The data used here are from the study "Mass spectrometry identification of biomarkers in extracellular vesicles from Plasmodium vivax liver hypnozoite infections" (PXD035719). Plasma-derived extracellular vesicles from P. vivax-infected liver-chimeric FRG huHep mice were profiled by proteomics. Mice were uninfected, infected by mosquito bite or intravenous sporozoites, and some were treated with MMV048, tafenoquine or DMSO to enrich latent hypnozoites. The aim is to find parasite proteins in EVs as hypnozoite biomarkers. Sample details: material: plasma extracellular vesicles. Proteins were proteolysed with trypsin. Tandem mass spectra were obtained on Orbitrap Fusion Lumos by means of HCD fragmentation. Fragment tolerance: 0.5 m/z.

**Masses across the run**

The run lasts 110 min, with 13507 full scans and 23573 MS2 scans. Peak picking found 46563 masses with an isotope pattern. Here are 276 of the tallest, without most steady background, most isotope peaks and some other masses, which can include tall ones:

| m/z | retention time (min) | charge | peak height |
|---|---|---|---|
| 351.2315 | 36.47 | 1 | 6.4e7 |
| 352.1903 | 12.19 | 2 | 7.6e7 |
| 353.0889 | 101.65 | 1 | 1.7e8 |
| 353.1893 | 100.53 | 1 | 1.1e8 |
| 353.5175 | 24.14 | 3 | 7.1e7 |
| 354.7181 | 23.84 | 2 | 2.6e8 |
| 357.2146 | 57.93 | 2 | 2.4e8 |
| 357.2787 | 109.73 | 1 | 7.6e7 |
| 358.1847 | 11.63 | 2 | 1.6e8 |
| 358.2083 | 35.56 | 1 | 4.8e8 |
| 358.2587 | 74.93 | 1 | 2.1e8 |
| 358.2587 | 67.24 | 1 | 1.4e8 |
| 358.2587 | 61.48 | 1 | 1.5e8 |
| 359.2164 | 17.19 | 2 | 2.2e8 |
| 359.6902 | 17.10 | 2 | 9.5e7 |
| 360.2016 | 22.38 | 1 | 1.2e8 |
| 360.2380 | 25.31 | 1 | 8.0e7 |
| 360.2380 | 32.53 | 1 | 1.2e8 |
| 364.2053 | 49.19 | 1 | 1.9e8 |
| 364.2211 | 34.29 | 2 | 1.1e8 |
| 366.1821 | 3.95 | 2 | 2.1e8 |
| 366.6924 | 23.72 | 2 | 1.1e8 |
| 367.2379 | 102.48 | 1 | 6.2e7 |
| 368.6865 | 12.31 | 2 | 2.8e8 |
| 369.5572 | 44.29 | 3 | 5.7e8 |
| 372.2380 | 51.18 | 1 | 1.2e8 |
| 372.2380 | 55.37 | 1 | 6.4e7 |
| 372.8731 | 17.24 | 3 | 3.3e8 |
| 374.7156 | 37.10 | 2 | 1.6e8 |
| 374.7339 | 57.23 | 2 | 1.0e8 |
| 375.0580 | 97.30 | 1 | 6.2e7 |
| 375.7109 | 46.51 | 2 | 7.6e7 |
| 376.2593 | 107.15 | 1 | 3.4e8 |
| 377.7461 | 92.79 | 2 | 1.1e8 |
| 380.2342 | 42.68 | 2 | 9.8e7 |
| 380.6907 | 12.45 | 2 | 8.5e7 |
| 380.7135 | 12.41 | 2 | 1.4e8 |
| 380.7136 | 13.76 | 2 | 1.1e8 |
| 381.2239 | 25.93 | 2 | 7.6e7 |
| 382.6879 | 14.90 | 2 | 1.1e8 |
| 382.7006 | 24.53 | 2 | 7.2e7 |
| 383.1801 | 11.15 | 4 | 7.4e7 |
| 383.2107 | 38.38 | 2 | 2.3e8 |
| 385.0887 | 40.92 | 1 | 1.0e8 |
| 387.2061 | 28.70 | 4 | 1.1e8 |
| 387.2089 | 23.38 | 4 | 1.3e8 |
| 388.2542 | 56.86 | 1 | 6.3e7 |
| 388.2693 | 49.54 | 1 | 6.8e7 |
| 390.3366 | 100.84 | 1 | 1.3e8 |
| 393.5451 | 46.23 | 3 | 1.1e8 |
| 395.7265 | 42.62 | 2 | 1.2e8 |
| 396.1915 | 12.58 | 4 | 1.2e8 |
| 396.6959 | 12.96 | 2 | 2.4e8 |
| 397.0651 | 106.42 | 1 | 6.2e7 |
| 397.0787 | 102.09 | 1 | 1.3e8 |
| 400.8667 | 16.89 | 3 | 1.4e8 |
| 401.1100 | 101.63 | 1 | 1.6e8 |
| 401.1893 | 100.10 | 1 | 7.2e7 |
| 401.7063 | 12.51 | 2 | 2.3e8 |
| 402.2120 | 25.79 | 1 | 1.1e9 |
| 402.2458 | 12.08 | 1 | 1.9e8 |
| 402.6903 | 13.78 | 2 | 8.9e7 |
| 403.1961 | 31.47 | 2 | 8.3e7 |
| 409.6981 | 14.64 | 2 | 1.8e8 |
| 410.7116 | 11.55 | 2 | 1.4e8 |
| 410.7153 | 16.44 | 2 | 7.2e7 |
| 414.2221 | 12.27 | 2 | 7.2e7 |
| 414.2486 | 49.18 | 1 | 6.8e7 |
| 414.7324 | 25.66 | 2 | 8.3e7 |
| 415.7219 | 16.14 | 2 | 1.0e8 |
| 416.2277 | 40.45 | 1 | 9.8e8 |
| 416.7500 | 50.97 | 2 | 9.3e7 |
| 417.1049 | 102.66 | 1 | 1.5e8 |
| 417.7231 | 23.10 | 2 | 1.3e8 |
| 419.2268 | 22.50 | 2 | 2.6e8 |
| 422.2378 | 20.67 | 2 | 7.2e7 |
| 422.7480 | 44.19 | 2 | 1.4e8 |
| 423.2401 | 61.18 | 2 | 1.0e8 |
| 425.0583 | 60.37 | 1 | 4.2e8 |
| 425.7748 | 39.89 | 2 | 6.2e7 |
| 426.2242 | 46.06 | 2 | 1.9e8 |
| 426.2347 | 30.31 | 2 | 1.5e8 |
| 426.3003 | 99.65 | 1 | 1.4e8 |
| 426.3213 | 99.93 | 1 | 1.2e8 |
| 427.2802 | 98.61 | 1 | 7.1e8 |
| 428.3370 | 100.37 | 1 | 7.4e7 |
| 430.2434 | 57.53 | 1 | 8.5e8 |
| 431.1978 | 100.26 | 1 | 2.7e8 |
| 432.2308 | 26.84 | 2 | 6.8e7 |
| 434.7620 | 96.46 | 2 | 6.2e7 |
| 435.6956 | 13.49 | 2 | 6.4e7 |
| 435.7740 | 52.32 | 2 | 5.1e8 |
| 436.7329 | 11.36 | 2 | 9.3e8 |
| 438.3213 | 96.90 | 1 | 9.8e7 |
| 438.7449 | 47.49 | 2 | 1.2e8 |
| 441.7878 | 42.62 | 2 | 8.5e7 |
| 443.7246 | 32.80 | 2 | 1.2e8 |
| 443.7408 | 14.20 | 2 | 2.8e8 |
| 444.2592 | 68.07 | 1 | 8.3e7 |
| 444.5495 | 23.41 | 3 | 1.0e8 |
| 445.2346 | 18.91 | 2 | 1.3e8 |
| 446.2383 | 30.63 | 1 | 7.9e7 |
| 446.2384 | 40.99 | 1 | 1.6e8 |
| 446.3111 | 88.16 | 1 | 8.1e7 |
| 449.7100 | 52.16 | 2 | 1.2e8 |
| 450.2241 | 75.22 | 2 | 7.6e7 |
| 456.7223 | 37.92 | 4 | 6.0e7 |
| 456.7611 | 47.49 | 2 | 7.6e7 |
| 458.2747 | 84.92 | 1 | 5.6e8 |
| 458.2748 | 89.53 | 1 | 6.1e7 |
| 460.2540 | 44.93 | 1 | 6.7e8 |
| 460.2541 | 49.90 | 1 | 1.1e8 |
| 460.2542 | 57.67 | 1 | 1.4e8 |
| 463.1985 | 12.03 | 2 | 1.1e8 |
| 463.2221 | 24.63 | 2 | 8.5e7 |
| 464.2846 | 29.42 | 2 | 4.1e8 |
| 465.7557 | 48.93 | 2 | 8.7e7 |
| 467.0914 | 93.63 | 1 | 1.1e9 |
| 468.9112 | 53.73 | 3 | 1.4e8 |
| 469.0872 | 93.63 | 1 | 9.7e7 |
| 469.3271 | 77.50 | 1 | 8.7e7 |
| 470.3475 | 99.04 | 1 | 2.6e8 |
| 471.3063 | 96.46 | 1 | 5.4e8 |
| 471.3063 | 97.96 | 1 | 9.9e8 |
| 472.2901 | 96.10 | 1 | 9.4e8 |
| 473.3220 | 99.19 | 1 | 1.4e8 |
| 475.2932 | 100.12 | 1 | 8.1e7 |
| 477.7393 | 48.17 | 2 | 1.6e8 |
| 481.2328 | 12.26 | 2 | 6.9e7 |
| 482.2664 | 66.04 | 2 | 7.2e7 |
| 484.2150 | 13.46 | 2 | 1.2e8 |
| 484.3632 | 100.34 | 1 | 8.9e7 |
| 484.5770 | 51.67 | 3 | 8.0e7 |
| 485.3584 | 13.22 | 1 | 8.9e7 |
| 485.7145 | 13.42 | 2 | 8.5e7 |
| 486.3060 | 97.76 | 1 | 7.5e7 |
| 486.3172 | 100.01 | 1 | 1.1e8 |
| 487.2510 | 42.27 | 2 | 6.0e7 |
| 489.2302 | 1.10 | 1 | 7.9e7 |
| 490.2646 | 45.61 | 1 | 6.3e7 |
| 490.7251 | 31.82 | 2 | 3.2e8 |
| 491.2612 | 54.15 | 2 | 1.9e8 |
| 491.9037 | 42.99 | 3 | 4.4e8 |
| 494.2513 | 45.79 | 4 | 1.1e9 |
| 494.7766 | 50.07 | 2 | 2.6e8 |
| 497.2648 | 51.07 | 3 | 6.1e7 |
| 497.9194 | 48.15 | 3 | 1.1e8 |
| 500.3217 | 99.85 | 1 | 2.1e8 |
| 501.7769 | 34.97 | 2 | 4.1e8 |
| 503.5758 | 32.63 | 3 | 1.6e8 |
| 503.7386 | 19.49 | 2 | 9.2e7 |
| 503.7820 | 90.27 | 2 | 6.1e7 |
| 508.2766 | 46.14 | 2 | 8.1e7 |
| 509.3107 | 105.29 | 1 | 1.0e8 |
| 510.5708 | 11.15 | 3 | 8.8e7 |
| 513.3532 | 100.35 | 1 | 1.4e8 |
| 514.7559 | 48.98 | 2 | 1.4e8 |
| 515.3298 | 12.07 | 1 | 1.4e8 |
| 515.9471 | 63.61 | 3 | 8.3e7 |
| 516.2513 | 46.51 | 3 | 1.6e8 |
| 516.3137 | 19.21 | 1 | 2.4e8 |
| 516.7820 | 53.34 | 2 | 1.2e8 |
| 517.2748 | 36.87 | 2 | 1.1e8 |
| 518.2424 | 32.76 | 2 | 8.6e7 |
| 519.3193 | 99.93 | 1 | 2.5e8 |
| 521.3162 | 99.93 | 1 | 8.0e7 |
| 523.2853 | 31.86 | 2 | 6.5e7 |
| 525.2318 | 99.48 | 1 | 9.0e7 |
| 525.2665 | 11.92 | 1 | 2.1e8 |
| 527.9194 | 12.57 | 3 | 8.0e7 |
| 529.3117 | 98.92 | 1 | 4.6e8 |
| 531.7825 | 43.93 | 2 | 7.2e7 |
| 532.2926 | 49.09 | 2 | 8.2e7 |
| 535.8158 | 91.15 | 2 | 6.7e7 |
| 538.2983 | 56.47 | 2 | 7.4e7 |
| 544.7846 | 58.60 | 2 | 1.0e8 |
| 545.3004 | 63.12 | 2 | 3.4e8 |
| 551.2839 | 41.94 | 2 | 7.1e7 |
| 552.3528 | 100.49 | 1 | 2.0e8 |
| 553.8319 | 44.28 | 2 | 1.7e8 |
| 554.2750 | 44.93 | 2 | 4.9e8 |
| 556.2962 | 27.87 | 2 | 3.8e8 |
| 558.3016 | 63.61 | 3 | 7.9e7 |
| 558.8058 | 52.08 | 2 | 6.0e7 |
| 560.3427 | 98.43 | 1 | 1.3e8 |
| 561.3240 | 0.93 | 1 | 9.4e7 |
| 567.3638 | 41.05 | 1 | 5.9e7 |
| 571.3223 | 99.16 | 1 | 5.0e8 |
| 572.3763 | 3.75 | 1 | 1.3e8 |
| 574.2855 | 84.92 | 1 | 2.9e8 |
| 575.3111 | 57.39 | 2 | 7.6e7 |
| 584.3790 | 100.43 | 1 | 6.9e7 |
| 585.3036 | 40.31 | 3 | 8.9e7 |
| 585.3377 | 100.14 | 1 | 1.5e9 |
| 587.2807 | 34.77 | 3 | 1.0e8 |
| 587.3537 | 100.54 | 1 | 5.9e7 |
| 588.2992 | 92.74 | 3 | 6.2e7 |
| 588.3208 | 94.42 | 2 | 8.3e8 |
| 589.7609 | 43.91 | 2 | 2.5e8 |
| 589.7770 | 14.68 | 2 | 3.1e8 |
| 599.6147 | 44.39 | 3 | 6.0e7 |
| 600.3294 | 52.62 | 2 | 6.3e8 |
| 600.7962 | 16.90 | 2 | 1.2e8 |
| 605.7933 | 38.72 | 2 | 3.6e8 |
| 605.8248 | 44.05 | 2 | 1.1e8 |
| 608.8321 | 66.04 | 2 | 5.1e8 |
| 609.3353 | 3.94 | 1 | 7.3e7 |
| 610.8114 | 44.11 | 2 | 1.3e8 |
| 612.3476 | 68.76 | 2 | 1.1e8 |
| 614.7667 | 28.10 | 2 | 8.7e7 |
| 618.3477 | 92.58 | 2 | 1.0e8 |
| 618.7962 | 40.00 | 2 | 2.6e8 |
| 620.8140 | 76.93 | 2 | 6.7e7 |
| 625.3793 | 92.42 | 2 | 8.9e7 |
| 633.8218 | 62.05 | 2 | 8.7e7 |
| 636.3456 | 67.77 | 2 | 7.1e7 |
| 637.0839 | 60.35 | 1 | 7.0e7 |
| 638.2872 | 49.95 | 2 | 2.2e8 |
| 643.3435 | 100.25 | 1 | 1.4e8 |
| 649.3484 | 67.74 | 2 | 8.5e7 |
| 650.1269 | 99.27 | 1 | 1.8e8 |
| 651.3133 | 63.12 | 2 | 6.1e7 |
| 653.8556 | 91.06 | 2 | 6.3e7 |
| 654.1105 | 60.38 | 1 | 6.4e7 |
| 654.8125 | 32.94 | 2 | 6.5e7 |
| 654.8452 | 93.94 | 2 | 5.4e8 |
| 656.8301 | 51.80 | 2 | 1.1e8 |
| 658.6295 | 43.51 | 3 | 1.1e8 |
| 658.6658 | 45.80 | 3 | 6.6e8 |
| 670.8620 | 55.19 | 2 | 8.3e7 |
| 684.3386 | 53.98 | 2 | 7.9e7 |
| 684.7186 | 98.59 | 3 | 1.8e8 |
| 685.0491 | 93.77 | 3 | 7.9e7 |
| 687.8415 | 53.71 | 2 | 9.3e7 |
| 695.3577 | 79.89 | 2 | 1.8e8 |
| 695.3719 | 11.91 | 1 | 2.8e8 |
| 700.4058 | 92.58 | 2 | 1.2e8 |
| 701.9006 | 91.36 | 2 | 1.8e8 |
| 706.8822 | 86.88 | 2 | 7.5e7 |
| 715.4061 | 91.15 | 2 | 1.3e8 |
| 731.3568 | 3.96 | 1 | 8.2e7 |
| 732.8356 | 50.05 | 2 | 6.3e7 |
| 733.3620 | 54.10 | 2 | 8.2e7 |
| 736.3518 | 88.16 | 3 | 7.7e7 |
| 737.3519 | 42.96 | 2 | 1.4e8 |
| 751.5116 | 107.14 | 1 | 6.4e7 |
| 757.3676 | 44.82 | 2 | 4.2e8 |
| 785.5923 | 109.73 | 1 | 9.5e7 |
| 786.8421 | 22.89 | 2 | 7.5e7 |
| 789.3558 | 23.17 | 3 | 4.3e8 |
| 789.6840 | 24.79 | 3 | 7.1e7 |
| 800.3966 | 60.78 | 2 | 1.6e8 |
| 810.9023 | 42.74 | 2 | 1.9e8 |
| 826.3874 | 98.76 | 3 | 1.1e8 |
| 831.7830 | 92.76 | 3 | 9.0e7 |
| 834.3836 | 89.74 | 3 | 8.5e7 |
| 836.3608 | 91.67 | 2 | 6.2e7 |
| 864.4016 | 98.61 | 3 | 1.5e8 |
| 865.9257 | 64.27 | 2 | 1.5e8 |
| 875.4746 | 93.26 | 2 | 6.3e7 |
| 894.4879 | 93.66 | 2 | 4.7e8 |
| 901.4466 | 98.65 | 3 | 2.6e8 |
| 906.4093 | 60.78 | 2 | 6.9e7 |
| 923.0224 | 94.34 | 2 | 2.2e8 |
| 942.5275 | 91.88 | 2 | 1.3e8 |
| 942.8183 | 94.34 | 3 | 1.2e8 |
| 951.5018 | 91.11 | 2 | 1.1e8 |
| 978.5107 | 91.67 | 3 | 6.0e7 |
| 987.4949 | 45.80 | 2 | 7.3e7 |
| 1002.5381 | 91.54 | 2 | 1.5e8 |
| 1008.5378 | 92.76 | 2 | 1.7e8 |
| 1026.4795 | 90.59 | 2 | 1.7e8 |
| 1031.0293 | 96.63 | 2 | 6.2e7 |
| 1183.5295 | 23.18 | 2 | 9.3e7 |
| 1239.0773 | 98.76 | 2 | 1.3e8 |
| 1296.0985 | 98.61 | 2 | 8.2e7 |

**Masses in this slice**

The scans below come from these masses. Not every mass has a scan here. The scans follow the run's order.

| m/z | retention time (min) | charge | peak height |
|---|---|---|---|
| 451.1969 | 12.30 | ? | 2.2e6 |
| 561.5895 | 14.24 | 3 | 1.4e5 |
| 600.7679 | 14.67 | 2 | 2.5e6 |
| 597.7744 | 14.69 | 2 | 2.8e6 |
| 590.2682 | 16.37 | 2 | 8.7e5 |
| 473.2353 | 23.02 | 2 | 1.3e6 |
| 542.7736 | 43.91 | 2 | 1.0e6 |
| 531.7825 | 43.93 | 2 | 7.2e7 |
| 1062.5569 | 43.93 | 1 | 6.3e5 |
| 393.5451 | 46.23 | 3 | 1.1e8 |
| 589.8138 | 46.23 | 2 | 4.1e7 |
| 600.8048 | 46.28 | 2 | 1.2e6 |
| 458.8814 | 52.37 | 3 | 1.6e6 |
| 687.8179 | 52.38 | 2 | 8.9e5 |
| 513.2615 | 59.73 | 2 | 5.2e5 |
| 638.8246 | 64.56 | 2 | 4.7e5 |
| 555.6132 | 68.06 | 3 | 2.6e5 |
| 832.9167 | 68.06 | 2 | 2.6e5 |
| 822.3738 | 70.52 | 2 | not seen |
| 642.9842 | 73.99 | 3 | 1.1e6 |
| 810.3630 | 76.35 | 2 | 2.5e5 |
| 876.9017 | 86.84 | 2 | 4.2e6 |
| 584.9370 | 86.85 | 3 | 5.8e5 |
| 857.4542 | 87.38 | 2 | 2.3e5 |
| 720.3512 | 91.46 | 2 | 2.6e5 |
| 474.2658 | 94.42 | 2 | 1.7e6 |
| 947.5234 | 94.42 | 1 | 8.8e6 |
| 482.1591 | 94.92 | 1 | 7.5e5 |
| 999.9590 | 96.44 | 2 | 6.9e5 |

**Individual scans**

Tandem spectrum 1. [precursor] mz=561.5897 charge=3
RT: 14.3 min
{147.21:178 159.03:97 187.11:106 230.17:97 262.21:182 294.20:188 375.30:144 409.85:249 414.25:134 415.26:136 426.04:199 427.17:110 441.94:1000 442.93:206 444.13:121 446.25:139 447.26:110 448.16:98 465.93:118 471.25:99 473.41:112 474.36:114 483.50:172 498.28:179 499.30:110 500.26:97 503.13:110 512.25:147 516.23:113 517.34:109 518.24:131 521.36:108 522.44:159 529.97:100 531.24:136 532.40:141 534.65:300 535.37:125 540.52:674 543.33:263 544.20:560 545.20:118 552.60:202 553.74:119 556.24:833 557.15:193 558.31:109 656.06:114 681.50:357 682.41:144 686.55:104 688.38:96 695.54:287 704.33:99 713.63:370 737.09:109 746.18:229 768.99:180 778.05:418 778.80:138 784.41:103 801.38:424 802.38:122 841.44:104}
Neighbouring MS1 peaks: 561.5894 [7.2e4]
Rank 1: KEDALEDTRDSEM[+15.9949]K
Confidence: 99%
Fragment annotation: 147.21 y(1), 294.20 y(2), 441.94 y(7)²⁺, 656.06 y(11)²⁺, 713.63 y(12)²⁺, 778.05 y(13)²⁺, 187.11 b(3)²⁺, 801.38 b(7), 529.97 b(9)²⁺, 695.54 b(12)²⁺, 230.17 a(2), 686.55 b(6) or b(12)-H2O²⁺, 768.99 b(13)²⁺ or y(13)-H2O²⁺, 802.38 b(7) isotope

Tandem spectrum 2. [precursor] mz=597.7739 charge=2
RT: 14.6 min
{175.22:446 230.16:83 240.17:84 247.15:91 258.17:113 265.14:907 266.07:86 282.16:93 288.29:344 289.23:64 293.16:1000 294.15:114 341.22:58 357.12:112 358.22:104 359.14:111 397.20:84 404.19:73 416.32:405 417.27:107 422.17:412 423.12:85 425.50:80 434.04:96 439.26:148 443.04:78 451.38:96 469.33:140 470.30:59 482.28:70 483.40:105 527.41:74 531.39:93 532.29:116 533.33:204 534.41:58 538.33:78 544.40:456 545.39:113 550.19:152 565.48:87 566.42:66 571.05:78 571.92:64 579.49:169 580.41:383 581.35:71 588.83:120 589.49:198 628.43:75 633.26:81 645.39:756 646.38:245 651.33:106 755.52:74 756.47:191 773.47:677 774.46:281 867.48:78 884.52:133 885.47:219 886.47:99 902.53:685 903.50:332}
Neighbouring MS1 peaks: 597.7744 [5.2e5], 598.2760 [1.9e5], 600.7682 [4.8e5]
Rank 1: M[+31.9898]EEQTQQIR
Confidence: 85%
Fragment annotation: 175.22 y(1), 288.29 y(2), 416.32 y(3), 544.40 y(4), 645.39 y(5), 773.47 y(6), 902.53 y(7), 293.16 b(2), 422.17 b(3), 550.19 b(4), 651.33 b(5), 527.41 y(4)-NH3, 628.43 y(5)-NH3, 755.52 y(6)-H2O, 756.47 y(6)-NH3, 884.52 y(7)-H2O, 885.47 y(7)-NH3, 404.19 b(3)-H2O, 532.29 b(4)-H2O, 633.26 b(5)-H2O, 265.14 a(2), 588.83 precursor-H2O²⁺, 417.27 y(3) isotope, 423.12 b(3) isotope, 545.39 y(4) isotope, 646.38 y(5) isotope, 774.46 y(6) isotope, 886.47 y(7)-NH3 isotope, 903.50 y(7) isotope

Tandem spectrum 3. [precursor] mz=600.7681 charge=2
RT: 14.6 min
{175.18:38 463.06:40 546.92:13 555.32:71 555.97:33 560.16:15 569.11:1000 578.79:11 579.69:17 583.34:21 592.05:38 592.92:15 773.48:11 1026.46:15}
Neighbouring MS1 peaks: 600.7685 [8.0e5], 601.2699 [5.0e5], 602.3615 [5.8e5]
Rank 1: M[+15.9949]EEQTQQIR plus a sodium ion in place of a proton (+21.982 Da), site not determined
Confidence: 40%
Fragment annotation: 175.18 y(1), 555.97 b(4), 1026.46 b(8), 592.05 precursor-H2O²⁺

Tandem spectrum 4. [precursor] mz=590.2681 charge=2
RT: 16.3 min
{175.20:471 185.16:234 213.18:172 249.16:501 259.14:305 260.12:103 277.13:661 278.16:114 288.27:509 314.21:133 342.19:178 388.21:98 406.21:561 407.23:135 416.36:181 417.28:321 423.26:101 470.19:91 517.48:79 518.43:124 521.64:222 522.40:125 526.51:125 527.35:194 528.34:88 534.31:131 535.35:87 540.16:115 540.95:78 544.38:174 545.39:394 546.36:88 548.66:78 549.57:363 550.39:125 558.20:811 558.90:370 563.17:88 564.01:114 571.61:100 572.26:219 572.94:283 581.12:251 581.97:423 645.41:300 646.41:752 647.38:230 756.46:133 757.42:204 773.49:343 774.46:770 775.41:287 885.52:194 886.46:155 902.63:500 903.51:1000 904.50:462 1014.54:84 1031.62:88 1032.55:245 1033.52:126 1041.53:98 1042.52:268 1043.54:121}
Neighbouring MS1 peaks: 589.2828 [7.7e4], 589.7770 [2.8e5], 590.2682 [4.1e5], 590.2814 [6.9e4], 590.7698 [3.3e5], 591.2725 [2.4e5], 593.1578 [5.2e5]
Rank 1: M[+15.9949]EEQTQQ[+0.9840]IR
Confidence: 60%
Not ruled out: M[+15.9949]EEQTQ[+0.9840]QIR (prob. 30%); M[+15.9949]EEQ[+0.9840]TQQIR (prob. 5%)
The fragments leave the site open.
Fragment annotation, assuming the first: 175.20 y(1), 288.27 y(2), 417.28 y(3), 545.39 y(4), 646.41 y(5), 774.46 y(6), 903.51 y(7), 1032.55 y(8), 277.13 b(2), 406.21 b(3), 534.31 b(4), 756.46 y(6)-H2O, 757.42 y(6)-NH3, 885.52 y(7)-H2O, 1014.54 y(8)-H2O, 259.14 b(2)-H2O, 388.21 b(3)-H2O, 249.16 a(2), 407.23 b(3) isotope, 546.36 y(4) isotope, 647.38 y(5) isotope, 775.41 y(6) isotope, 904.50 y(7) isotope, 1033.52 y(8) isotope

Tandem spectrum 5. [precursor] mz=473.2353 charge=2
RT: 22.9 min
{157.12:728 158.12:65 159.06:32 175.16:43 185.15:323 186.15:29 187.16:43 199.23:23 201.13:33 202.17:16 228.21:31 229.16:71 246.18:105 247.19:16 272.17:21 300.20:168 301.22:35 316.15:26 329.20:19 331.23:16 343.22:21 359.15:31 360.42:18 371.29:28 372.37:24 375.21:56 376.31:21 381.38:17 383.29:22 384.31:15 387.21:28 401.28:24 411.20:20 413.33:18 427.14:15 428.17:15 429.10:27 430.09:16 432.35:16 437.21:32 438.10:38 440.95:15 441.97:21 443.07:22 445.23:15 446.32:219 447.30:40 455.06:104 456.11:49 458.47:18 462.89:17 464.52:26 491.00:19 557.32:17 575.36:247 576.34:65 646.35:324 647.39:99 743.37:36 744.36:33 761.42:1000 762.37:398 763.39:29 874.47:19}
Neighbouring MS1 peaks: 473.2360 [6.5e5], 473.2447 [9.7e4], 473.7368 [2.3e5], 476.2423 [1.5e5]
Rank 1: ALDAEAEAR
Confidence: 99%
Fragment annotation: 175.16 y(1), 246.18 y(2), 375.21 y(3), 446.32 y(4), 575.36 y(5), 646.35 y(6), 761.42 y(7), 185.15 b(2), 300.20 b(3), 371.29 b(4), 228.21 y(2)-H2O, 229.16 y(2)-NH3, 272.17 a(3), 343.22 a(4), 157.12 a(2) or y(1)-H2O, 447.30 y(4) isotope, 576.34 y(5) isotope, 647.39 y(6) isotope, 762.37 y(7) isotope

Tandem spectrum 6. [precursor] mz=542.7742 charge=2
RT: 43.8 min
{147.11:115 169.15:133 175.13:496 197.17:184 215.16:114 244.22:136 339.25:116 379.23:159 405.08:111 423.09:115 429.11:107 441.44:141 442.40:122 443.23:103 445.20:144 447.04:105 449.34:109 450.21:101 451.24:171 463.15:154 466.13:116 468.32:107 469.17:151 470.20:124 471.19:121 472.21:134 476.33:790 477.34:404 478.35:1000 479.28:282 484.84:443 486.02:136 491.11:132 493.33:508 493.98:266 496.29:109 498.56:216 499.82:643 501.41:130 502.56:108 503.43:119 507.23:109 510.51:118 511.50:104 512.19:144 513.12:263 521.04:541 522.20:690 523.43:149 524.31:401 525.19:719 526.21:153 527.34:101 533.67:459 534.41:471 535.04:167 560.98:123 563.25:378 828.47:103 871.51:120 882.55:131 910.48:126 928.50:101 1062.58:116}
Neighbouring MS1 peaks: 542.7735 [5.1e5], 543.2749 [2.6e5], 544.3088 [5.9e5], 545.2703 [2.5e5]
Rank 1: VPQTDVTFR with a sodium ion in place of a proton (+21.982 Da); the site is not settled
Confidence: 90%
Fragment annotation: 175.13 y(1), 423.09 y(3), 522.20 y(4), 493.33 y(8)²⁺, 197.17 b(2), 563.25 b(5), 910.48 b(8), 169.15 a(2), 533.67 precursor-H2O²⁺

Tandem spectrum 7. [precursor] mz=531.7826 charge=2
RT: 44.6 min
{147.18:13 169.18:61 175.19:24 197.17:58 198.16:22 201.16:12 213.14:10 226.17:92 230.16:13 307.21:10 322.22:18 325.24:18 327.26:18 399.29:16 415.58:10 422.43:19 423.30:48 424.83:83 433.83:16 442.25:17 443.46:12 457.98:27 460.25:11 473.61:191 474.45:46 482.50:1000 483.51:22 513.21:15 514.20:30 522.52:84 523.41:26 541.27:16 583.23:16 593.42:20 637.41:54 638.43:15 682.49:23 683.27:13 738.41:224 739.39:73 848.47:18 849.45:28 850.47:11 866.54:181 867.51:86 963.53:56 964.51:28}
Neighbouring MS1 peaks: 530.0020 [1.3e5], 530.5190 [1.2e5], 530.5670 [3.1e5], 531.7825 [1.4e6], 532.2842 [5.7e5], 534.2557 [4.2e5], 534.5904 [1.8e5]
Against scan 6, this peptide measures about 21.98 Da lighter. Shared peaks include scan 6's b(2), y(1) and y(3). Moved by the same mass, divided by the ion's charge: scan 6's y(8)²⁺ to 482.50.
Rank 1: VPQTDVTFR
Confidence: 99%
Fragment annotation: 175.19 y(1), 322.22 y(2), 423.30 y(3), 637.41 y(5), 738.41 y(6), 866.54 y(7), 963.53 y(8), 482.50 y(8)²⁺, 197.17 b(2), 849.45 y(7)-NH3, 424.83 y(7)-H2O²⁺, 169.18 a(2), 638.43 y(5) isotope, 739.39 y(6) isotope, 850.47 y(7)-NH3 isotope, 867.51 y(7) isotope, 964.51 y(8) isotope

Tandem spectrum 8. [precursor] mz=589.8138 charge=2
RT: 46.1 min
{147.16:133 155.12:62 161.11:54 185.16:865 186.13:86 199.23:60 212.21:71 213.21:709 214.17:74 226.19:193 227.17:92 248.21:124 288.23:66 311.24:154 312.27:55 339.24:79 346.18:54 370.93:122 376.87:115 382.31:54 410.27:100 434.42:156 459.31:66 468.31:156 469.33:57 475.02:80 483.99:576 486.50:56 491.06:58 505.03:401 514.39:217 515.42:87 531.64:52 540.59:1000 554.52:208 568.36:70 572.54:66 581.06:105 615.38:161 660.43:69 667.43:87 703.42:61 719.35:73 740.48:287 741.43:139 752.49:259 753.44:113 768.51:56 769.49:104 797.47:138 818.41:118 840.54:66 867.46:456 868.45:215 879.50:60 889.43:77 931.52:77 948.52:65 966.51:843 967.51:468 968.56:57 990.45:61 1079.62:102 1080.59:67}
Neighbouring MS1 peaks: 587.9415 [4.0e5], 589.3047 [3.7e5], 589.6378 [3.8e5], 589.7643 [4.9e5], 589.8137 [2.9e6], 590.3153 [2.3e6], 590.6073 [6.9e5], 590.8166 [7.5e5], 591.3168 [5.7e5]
Rank 1: VLVDHFGYTK
Confidence: 99%
Fragment annotation: 147.16 y(1), 248.21 y(2), 468.31 y(4), 615.38 y(5), 752.49 y(6), 376.87 y(6)²⁺, 867.46 y(7), 434.42 y(7)²⁺, 966.51 y(8), 483.99 y(8)²⁺, 1079.62 y(9), 540.59 y(9)²⁺, 213.21 b(2), 312.27 b(3), 768.51 b(7), 931.52 b(8), 948.52 y(8)-H2O, 475.02 y(8)-H2O²⁺, 410.27 b(4)-NH3, 185.16 a(2), 740.48 a(7), 581.06 precursor-H2O²⁺, 469.33 y(4) isotope, 753.44 y(6) isotope, 868.45 y(7) isotope, 967.51 y(8) isotope, 1080.59 y(9) isotope

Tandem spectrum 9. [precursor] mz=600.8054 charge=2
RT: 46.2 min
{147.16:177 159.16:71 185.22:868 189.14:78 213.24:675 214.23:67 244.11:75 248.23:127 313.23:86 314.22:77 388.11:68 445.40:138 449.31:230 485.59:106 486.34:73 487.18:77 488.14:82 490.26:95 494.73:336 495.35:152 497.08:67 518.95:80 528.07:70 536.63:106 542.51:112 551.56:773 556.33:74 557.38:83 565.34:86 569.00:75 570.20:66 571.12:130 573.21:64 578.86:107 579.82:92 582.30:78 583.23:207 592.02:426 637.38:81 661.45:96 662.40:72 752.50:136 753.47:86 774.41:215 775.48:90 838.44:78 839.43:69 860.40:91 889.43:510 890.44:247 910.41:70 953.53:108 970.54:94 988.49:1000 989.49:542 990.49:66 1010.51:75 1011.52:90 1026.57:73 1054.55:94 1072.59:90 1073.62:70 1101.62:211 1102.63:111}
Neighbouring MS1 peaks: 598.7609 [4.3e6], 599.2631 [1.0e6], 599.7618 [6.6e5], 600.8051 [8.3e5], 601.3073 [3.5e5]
Rank 1: no peptide assigned

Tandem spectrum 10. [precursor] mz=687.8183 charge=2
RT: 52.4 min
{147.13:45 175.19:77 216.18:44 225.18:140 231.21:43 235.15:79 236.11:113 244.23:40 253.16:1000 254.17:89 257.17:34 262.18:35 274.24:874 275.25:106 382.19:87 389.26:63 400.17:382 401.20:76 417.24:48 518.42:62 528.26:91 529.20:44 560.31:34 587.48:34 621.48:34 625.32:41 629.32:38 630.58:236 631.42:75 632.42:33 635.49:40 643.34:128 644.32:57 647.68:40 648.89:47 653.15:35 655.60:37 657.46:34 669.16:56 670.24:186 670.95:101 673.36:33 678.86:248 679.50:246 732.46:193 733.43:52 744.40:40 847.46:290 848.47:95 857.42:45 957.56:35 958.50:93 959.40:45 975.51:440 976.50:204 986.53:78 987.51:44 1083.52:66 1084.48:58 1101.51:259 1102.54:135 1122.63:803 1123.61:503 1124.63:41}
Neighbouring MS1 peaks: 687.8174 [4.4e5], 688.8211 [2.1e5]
Rank 1: DHFQDTLEDVR
Confidence: 99%
Fragment annotation: 175.19 y(1), 274.24 y(2), 389.26 y(3), 518.42 y(4), 732.46 y(6), 847.46 y(7), 975.51 y(8), 1122.63 y(9), 630.58 y(10)²⁺, 253.16 b(2), 400.17 b(3), 528.26 b(4), 643.34 b(5), 744.40 b(6), 857.42 b(7), 986.53 b(8), 1101.51 b(9), 257.17 y(2)-NH3, 957.56 y(8)-H2O, 235.15 b(2)-H2O, 236.11 b(2)-NH3, 382.19 b(3)-H2O, 625.32 b(5)-H2O, 1083.52 b(9)-H2O, 225.18 a(2), 958.50 y(8)-NH3 or a(8), 678.86 precursor-H2O²⁺, 401.20 b(3) isotope, 644.32 b(5) isotope, 733.43 y(6) isotope, 848.47 y(7) isotope, 976.50 y(8) isotope, 987.51 b(8) isotope, 1102.54 b(9) isotope, 1123.61 y(9) isotope

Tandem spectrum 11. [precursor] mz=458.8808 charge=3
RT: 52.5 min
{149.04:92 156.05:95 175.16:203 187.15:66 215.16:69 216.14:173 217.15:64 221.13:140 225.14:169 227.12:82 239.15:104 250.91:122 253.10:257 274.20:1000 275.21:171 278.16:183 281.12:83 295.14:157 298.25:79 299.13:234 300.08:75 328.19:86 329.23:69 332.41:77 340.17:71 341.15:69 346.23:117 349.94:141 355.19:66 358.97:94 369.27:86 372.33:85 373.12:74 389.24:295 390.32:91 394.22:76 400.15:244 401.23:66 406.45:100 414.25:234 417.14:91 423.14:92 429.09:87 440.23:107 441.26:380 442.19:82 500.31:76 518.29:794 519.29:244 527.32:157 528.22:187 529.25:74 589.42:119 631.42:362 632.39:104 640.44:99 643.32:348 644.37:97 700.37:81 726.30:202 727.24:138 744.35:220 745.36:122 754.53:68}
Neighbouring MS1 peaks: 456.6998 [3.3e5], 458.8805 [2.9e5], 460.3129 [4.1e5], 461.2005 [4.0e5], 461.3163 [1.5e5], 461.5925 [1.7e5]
The same neutral mass as scan 10, at another charge and at about the same time. The peaks in common include that scan's b(3), b(4), b(5), b(6), y(1), y(2), y(3) and y(4).
Rank 1: DHFQDTLEDVR
Confidence: 99%
Fragment annotation: 175.16 y(1), 274.20 y(2), 389.24 y(3), 518.29 y(4), 631.42 y(5), 253.10 b(2), 400.15 b(3), 528.22 b(4), 643.32 b(5), 744.35 b(6), 726.30 b(6)-H2O, 225.14 a(2), 390.32 y(3) isotope, 401.23 b(3) isotope, 519.29 y(4) isotope, 529.25 b(4) isotope, 632.39 y(5) isotope, 644.37 b(5) isotope, 745.36 b(6) isotope

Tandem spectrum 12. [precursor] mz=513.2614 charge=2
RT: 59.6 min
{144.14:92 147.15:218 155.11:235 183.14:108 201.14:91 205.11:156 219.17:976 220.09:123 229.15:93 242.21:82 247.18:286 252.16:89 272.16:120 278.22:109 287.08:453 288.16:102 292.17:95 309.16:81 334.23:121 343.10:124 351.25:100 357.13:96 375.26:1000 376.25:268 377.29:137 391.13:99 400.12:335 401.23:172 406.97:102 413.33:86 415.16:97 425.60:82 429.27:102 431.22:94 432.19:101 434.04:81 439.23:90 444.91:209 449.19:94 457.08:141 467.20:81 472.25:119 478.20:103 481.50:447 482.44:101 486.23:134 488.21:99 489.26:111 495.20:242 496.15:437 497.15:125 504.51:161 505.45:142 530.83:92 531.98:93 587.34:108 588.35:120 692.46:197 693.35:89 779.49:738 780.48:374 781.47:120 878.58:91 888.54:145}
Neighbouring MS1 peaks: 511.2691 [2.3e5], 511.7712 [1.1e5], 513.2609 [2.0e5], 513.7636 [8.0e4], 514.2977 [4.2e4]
Rank 1: M[+15.9949]VSGFIPMK
Confidence: 99%
Fragment annotation: 147.15 y(1), 278.22 y(2), 375.26 y(3), 488.21 y(4), 692.46 y(6), 779.49 y(7), 878.58 y(8), 247.18 b(2), 334.23 b(3), 391.13 b(4), 229.15 b(2)-H2O, 219.17 a(2), 504.51 precursor-H2O²⁺, 376.25 y(3) isotope, 693.35 y(6) isotope, 780.48 y(7) isotope

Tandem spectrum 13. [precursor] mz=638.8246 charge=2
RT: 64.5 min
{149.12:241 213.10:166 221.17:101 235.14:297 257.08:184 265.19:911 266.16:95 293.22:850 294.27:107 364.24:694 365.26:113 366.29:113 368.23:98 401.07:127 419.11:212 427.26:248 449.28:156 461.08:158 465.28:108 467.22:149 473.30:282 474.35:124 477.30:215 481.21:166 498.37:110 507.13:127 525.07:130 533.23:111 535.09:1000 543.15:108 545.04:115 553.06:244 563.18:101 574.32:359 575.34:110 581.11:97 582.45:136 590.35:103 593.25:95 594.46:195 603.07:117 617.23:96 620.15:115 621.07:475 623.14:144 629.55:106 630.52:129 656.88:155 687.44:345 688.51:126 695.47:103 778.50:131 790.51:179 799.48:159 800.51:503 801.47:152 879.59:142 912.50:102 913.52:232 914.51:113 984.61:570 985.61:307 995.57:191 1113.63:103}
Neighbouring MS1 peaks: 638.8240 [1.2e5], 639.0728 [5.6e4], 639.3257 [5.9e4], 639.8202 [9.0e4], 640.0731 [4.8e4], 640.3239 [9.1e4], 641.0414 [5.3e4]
Rank 1: YEALLLTHETS
Confidence: 99%
Fragment annotation: 473.30 y(4), 574.32 y(5), 687.44 y(6), 800.51 y(7), 913.52 y(8), 984.61 y(9), 1113.63 y(10), 293.22 b(2), 364.24 b(3), 477.30 b(4), 590.35 b(5), 265.19 a(2), 449.28 a(4), 365.26 b(3) isotope, 575.34 y(5) isotope, 688.51 y(6) isotope, 801.47 y(7) isotope, 914.51 y(8) isotope, 985.61 y(9) isotope

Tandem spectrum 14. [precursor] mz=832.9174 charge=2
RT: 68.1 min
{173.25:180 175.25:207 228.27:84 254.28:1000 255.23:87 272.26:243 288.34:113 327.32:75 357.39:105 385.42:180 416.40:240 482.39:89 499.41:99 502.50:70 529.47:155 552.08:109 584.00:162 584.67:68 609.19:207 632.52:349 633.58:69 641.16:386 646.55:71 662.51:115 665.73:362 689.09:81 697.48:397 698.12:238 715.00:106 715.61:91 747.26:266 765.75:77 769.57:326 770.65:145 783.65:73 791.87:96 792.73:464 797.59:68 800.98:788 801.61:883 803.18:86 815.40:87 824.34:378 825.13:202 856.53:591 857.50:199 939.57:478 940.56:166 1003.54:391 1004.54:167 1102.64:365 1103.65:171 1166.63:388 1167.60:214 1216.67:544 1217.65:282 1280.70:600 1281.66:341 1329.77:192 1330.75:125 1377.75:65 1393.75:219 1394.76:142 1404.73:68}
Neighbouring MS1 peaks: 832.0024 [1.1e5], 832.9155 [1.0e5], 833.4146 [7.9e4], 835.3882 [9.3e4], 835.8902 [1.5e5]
Rank 1: ATVLNYM[+15.9949]SHCIQIR
Confidence: 90%
Fragment annotation: 175.25 y(1), 288.34 y(2), 416.40 y(3), 529.47 y(4), 632.52 y(5), 769.57 y(6), 856.53 y(7), 1003.54 y(8), 502.50 y(8)²⁺, 1166.63 y(9), 584.00 y(9)²⁺, 1280.70 y(10), 641.16 y(10)²⁺, 1393.75 y(11), 697.48 y(11)²⁺, 747.26 y(12)²⁺, 797.59 y(13)²⁺, 173.25 b(2), 272.26 b(3), 385.42 b(4), 499.41 b(5), 662.51 b(6), 1377.75 b(12), 254.28 b(3)-H2O, 482.39 b(5)-NH3, 357.39 a(4), 824.34 precursor-H2O²⁺, 633.58 y(5) isotope, 770.65 y(6) isotope, 857.50 y(7) isotope, 1004.54 y(8) isotope, 1167.60 y(9) isotope, 1281.66 y(10) isotope, 1394.76 y(11) isotope

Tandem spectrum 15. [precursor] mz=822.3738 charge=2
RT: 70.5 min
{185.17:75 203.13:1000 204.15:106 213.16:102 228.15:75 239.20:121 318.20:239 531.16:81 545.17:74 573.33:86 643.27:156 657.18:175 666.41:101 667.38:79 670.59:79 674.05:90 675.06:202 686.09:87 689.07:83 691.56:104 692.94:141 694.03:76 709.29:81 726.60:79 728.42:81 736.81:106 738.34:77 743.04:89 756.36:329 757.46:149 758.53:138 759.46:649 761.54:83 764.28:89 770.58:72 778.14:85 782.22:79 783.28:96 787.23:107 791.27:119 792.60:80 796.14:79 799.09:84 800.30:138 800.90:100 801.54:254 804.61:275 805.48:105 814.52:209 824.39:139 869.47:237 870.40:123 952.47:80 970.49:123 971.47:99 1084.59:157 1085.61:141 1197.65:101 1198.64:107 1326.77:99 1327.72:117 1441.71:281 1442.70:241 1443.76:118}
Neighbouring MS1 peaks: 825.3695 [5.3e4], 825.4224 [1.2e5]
Rank 1: THSDSDILTNIEDPS
Confidence: 99%
Fragment annotation: 203.13 y(2), 318.20 y(3), 239.20 b(2), 643.27 b(6), 756.36 b(7), 869.47 b(8), 970.49 b(9), 1084.59 b(10), 1197.65 b(11), 1326.77 b(12), 1441.71 b(13), 185.17 y(2)-H2O, 738.34 b(7)-H2O, 952.47 b(9)-H2O, 728.42 a(7), 757.46 b(7) isotope, 870.40 b(8) isotope, 1442.70 b(13) isotope

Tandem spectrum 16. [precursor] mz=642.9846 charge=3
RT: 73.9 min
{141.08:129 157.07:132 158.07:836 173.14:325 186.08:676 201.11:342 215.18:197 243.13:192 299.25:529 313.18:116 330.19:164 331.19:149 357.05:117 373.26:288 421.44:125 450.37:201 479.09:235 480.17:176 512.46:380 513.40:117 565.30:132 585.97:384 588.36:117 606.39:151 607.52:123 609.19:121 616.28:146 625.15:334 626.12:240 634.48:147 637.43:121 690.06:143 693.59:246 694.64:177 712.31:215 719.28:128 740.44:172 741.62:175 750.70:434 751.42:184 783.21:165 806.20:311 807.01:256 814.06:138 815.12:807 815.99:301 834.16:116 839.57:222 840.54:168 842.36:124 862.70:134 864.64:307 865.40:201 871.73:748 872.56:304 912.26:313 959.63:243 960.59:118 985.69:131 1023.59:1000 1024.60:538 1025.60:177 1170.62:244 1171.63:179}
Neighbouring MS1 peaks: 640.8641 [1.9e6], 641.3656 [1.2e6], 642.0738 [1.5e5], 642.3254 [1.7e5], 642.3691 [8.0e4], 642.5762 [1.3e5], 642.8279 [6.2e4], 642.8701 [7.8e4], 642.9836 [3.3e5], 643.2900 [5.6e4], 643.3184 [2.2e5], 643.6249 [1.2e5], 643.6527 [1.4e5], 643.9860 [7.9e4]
Rank 1: NALENSQFPTIM[+15.9949]DFRK
Confidence: 99%
Fragment annotation: 450.37 y(3), 565.30 y(4), 712.31 y(5), 1023.59 y(8), 512.46 y(8)²⁺, 1170.62 y(9), 585.97 y(9)²⁺, 693.59 y(11)²⁺, 750.70 y(12)²⁺, 815.12 y(13)²⁺, 871.73 y(14)²⁺, 186.08 b(2), 299.25 b(3), 740.44 b(7)-NH3, 158.07 a(2), 1024.60 y(8) isotope, 1171.63 y(9) isotope

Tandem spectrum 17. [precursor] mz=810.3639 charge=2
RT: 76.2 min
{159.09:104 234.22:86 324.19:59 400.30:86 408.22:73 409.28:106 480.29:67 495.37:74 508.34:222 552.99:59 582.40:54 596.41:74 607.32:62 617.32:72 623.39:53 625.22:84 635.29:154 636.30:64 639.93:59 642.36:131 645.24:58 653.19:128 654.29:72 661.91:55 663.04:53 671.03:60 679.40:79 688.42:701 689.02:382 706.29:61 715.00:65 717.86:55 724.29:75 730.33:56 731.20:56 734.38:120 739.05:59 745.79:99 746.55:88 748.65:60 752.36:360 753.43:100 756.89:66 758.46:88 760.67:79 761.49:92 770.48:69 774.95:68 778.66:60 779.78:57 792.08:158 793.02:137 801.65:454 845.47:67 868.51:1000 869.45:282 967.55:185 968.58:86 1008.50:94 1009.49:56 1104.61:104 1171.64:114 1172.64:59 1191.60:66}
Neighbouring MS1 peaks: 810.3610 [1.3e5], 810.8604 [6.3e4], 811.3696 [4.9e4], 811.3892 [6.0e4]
Rank 1: EDPSSHVPEFSSSSK
Confidence: 99%
Fragment annotation: 234.22 y(2), 408.22 y(4), 495.37 y(5), 642.36 y(6), 868.51 y(8), 967.55 y(9), 1104.61 y(10), 552.99 y(10)²⁺, 1191.60 y(11), 596.41 y(11)²⁺, 639.93 y(12)²⁺, 688.42 y(13)²⁺, 745.79 y(14)²⁺, 653.19 b(6), 752.36 b(7), 324.19 b(3)-H2O, 635.29 b(6)-H2O, 734.38 b(7)-H2O, 625.22 a(6), 801.65 precursor-H2O²⁺, 654.29 b(6) isotope, 869.45 y(8) isotope, 968.58 y(9) isotope

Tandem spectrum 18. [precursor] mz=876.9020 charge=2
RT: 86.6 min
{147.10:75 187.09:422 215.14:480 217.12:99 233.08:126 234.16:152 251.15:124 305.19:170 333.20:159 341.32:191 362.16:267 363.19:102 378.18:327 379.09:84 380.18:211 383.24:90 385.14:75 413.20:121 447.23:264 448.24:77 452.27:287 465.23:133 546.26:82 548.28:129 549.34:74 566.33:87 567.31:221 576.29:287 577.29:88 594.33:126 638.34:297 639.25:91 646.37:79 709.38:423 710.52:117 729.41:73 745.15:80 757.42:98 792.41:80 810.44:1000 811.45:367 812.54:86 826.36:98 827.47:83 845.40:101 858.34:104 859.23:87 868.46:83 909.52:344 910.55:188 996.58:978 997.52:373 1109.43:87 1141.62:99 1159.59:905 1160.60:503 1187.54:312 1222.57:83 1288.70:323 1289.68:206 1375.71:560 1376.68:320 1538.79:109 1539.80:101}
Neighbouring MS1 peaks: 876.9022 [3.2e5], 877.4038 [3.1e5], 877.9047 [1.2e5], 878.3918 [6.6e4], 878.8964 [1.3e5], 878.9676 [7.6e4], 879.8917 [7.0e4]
Rank 1: DVYSEYSVTAADFASK
Confidence: 99%
Fragment annotation: 147.10 y(1), 234.16 y(2), 305.19 y(3), 452.27 y(4), 567.31 y(5), 638.34 y(6), 709.38 y(7), 810.44 y(8), 909.52 y(9), 996.58 y(10), 1159.59 y(11), 1288.70 y(12), 1375.71 y(13), 1538.79 y(14), 215.14 b(2), 378.18 b(3), 465.23 b(4), 594.33 b(5), 757.42 b(6), 217.12 y(2)-NH3, 792.41 y(8)-H2O, 1141.62 y(11)-H2O, 447.23 b(4)-H2O, 576.29 b(5)-H2O, 826.36 b(7)-H2O, 187.09 a(2), 566.33 a(5), 729.41 a(6), 379.09 b(3) isotope, 577.29 b(5)-H2O isotope, 639.25 y(6) isotope, 710.52 y(7) isotope, 811.45 y(8) isotope, 910.55 y(9) isotope, 997.52 y(10) isotope, 1160.60 y(11) isotope, 1289.68 y(12) isotope, 1376.68 y(13) isotope, 1539.80 y(14) isotope

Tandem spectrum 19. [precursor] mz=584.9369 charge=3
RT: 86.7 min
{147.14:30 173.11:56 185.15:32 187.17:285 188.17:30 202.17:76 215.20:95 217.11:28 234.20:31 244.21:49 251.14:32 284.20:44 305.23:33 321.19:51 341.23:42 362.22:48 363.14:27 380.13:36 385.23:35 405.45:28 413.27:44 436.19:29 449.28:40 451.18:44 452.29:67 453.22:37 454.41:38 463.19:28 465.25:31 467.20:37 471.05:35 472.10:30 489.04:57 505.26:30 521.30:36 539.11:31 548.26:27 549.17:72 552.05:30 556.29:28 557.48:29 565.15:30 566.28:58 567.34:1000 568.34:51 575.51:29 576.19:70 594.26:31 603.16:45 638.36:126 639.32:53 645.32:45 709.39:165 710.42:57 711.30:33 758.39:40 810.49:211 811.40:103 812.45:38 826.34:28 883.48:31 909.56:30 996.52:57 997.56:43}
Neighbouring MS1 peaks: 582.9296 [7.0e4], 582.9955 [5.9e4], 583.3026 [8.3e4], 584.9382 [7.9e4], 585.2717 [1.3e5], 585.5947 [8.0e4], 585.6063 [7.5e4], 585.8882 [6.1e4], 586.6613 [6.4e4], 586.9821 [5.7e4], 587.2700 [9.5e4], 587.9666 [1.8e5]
The same neutral mass as scan 18, at another charge and at about the same time. Recurring here: scan 18's y(3), y(4), y(5), y(6), y(7), y(8), y(9) and y(10).
Rank 1: DVYSEYSVTAADFASK
Confidence: 99%
Fragment annotation: 147.14 y(1), 234.20 y(2), 305.23 y(3), 452.29 y(4), 567.34 y(5), 638.36 y(6), 709.39 y(7), 810.49 y(8), 909.56 y(9), 996.52 y(10), 215.20 b(2), 465.25 b(4), 594.26 b(5), 217.11 y(2)-NH3, 826.34 b(7)-H2O, 187.17 a(2), 568.34 y(5) isotope, 639.32 y(6) isotope, 710.42 y(7) isotope, 811.40 y(8) isotope, 997.56 y(10) isotope

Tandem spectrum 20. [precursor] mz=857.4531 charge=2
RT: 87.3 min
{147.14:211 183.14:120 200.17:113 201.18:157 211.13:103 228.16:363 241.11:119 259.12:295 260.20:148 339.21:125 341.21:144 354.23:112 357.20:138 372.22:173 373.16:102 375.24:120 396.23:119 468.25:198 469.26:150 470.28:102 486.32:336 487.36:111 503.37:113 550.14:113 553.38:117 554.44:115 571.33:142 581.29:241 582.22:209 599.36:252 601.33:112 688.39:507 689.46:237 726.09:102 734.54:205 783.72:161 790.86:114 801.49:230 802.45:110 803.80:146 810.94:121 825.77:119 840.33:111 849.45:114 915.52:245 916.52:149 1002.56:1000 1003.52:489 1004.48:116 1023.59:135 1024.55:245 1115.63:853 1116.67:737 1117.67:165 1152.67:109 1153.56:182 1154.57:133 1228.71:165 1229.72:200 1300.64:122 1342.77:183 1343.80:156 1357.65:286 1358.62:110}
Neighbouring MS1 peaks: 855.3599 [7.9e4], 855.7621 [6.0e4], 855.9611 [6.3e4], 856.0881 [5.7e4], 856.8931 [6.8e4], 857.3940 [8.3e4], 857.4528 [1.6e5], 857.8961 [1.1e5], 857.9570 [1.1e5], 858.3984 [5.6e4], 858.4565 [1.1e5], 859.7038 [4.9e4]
Rank 1: EELNILSNIGQQDIK
Confidence: 99%
Fragment annotation: 147.14 y(1), 260.20 y(2), 375.24 y(3), 503.37 y(4), 688.39 y(6), 801.49 y(7), 915.52 y(8), 1002.56 y(9), 1115.63 y(10), 1228.71 y(11), 1342.77 y(12), 259.12 b(2), 372.22 b(3), 486.32 b(4), 599.36 b(5), 357.20 y(3)-H2O, 241.11 b(2)-H2O, 354.23 b(3)-H2O, 468.25 b(4)-H2O, 581.29 b(5)-H2O, 571.33 a(5), 487.36 b(4) isotope, 689.46 y(6) isotope, 802.45 y(7) isotope, 916.52 y(8) isotope, 1003.52 y(9) isotope, 1116.67 y(10) isotope, 1343.80 y(12) isotope

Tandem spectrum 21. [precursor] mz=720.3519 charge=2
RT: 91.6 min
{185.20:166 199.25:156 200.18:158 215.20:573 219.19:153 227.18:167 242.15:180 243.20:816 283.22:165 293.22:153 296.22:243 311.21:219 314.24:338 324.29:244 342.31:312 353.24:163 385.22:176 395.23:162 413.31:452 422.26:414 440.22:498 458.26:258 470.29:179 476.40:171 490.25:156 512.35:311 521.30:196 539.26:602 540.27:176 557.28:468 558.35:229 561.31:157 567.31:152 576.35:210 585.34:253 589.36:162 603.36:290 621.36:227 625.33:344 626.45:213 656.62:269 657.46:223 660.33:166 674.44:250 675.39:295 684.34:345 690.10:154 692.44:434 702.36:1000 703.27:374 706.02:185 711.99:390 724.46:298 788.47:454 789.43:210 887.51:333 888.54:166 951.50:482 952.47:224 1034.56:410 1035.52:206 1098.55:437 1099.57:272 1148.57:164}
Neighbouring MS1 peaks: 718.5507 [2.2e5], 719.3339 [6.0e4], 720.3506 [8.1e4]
Rank 1: ELVFYYLMM[+31.9898]AK
Confidence: 50%
Not ruled out: ELVFYYLM[+31.9898]MAK (prob. 40%)
The fragments leave the site open.
Fragment annotation, assuming the first: 512.35 y(4), 625.33 y(5), 788.47 y(6), 951.50 y(7), 476.40 y(7)²⁺, 1098.55 y(8), 243.20 b(2), 342.31 b(3), 200.18 y(2)-H2O, 324.29 b(3)-H2O, 215.20 a(2), 314.24 a(3), 789.43 y(6) isotope, 952.47 y(7) isotope, 1099.57 y(8) isotope

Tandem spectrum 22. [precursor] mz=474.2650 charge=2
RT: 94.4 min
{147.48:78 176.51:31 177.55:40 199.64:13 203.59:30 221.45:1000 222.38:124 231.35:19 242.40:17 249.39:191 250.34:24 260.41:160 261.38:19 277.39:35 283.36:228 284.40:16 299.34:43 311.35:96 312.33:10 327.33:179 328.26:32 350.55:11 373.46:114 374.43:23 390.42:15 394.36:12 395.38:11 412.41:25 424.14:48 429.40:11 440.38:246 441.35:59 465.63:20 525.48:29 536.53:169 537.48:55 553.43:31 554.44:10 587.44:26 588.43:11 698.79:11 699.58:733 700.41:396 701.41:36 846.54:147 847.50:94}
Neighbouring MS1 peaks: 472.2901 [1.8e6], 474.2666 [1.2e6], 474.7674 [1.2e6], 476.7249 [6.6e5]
Rank 1: TFYYLIK
Confidence: 99%
Fragment annotation: 147.48 y(1), 260.41 y(2), 373.46 y(3), 536.53 y(4), 699.58 y(5), 846.54 y(6), 424.14 y(6)²⁺, 249.39 b(2), 412.41 b(3), 221.45 a(2), 374.43 y(3) isotope, 537.48 y(4) isotope, 700.41 y(5) isotope, 847.50 y(6) isotope

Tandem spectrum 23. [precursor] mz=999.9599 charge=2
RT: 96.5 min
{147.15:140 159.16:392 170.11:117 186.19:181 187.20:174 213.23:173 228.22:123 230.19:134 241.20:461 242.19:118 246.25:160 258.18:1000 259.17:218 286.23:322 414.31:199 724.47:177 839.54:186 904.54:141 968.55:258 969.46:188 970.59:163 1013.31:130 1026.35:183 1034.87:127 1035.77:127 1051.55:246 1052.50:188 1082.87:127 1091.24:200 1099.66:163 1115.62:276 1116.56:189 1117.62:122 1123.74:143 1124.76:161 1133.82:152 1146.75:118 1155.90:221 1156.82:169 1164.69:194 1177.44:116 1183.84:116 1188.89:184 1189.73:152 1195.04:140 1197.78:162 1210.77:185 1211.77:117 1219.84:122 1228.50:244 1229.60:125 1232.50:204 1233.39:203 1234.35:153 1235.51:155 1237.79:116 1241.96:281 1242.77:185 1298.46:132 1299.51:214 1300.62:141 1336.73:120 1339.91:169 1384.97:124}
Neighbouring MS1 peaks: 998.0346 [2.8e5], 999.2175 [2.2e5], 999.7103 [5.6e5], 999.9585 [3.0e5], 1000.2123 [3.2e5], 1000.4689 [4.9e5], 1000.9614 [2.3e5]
Rank 1: no reliable match

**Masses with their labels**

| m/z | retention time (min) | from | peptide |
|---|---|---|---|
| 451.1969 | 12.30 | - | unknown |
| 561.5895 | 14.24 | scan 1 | KEDALEDTRDSEM[+15.9949]K |
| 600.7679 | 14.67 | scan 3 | M[+15.9949]EEQTQQIR and a sodium ion in place of a proton (+21.982 Da), position not fixed by the fragments (only a guess) |
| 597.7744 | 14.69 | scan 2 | M[+31.9898]EEQTQQIR |
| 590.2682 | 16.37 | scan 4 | M[+15.9949]EEQTQQ[+0.9840]IR (site uncertain) |
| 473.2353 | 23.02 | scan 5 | ALDAEAEAR |
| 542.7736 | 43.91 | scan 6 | VPQTDVTFR with a sodium ion in place of a proton (+21.982 Da) (unlocalised) |
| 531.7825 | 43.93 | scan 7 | VPQTDVTFR |
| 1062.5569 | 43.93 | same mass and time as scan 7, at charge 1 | VPQTDVTFR |
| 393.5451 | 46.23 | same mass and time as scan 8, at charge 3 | VLVDHFGYTK |
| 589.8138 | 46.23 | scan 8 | VLVDHFGYTK |
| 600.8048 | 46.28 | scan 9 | unknown |
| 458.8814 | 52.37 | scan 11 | DHFQDTLEDVR |
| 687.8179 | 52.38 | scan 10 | DHFQDTLEDVR |
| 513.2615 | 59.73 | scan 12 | M[+15.9949]VSGFIPMK |
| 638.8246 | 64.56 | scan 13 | YEALLLTHETS |
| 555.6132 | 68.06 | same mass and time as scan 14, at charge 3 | ATVLNYM[+15.9949]SHCIQIR |
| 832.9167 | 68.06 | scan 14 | ATVLNYM[+15.9949]SHCIQIR |
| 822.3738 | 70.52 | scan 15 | THSDSDILTNIEDPS |
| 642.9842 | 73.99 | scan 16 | NALENSQFPTIM[+15.9949]DFRK |
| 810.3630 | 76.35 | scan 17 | EDPSSHVPEFSSSSK |
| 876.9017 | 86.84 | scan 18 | DVYSEYSVTAADFASK |
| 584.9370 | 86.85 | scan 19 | DVYSEYSVTAADFASK |
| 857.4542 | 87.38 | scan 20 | EELNILSNIGQQDIK |
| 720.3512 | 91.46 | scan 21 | ELVFYYLMM[+31.9898]AK (site uncertain) |
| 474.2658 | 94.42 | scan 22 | TFYYLIK |
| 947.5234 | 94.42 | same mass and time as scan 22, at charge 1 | TFYYLIK |
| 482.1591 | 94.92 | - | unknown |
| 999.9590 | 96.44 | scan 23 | unknown |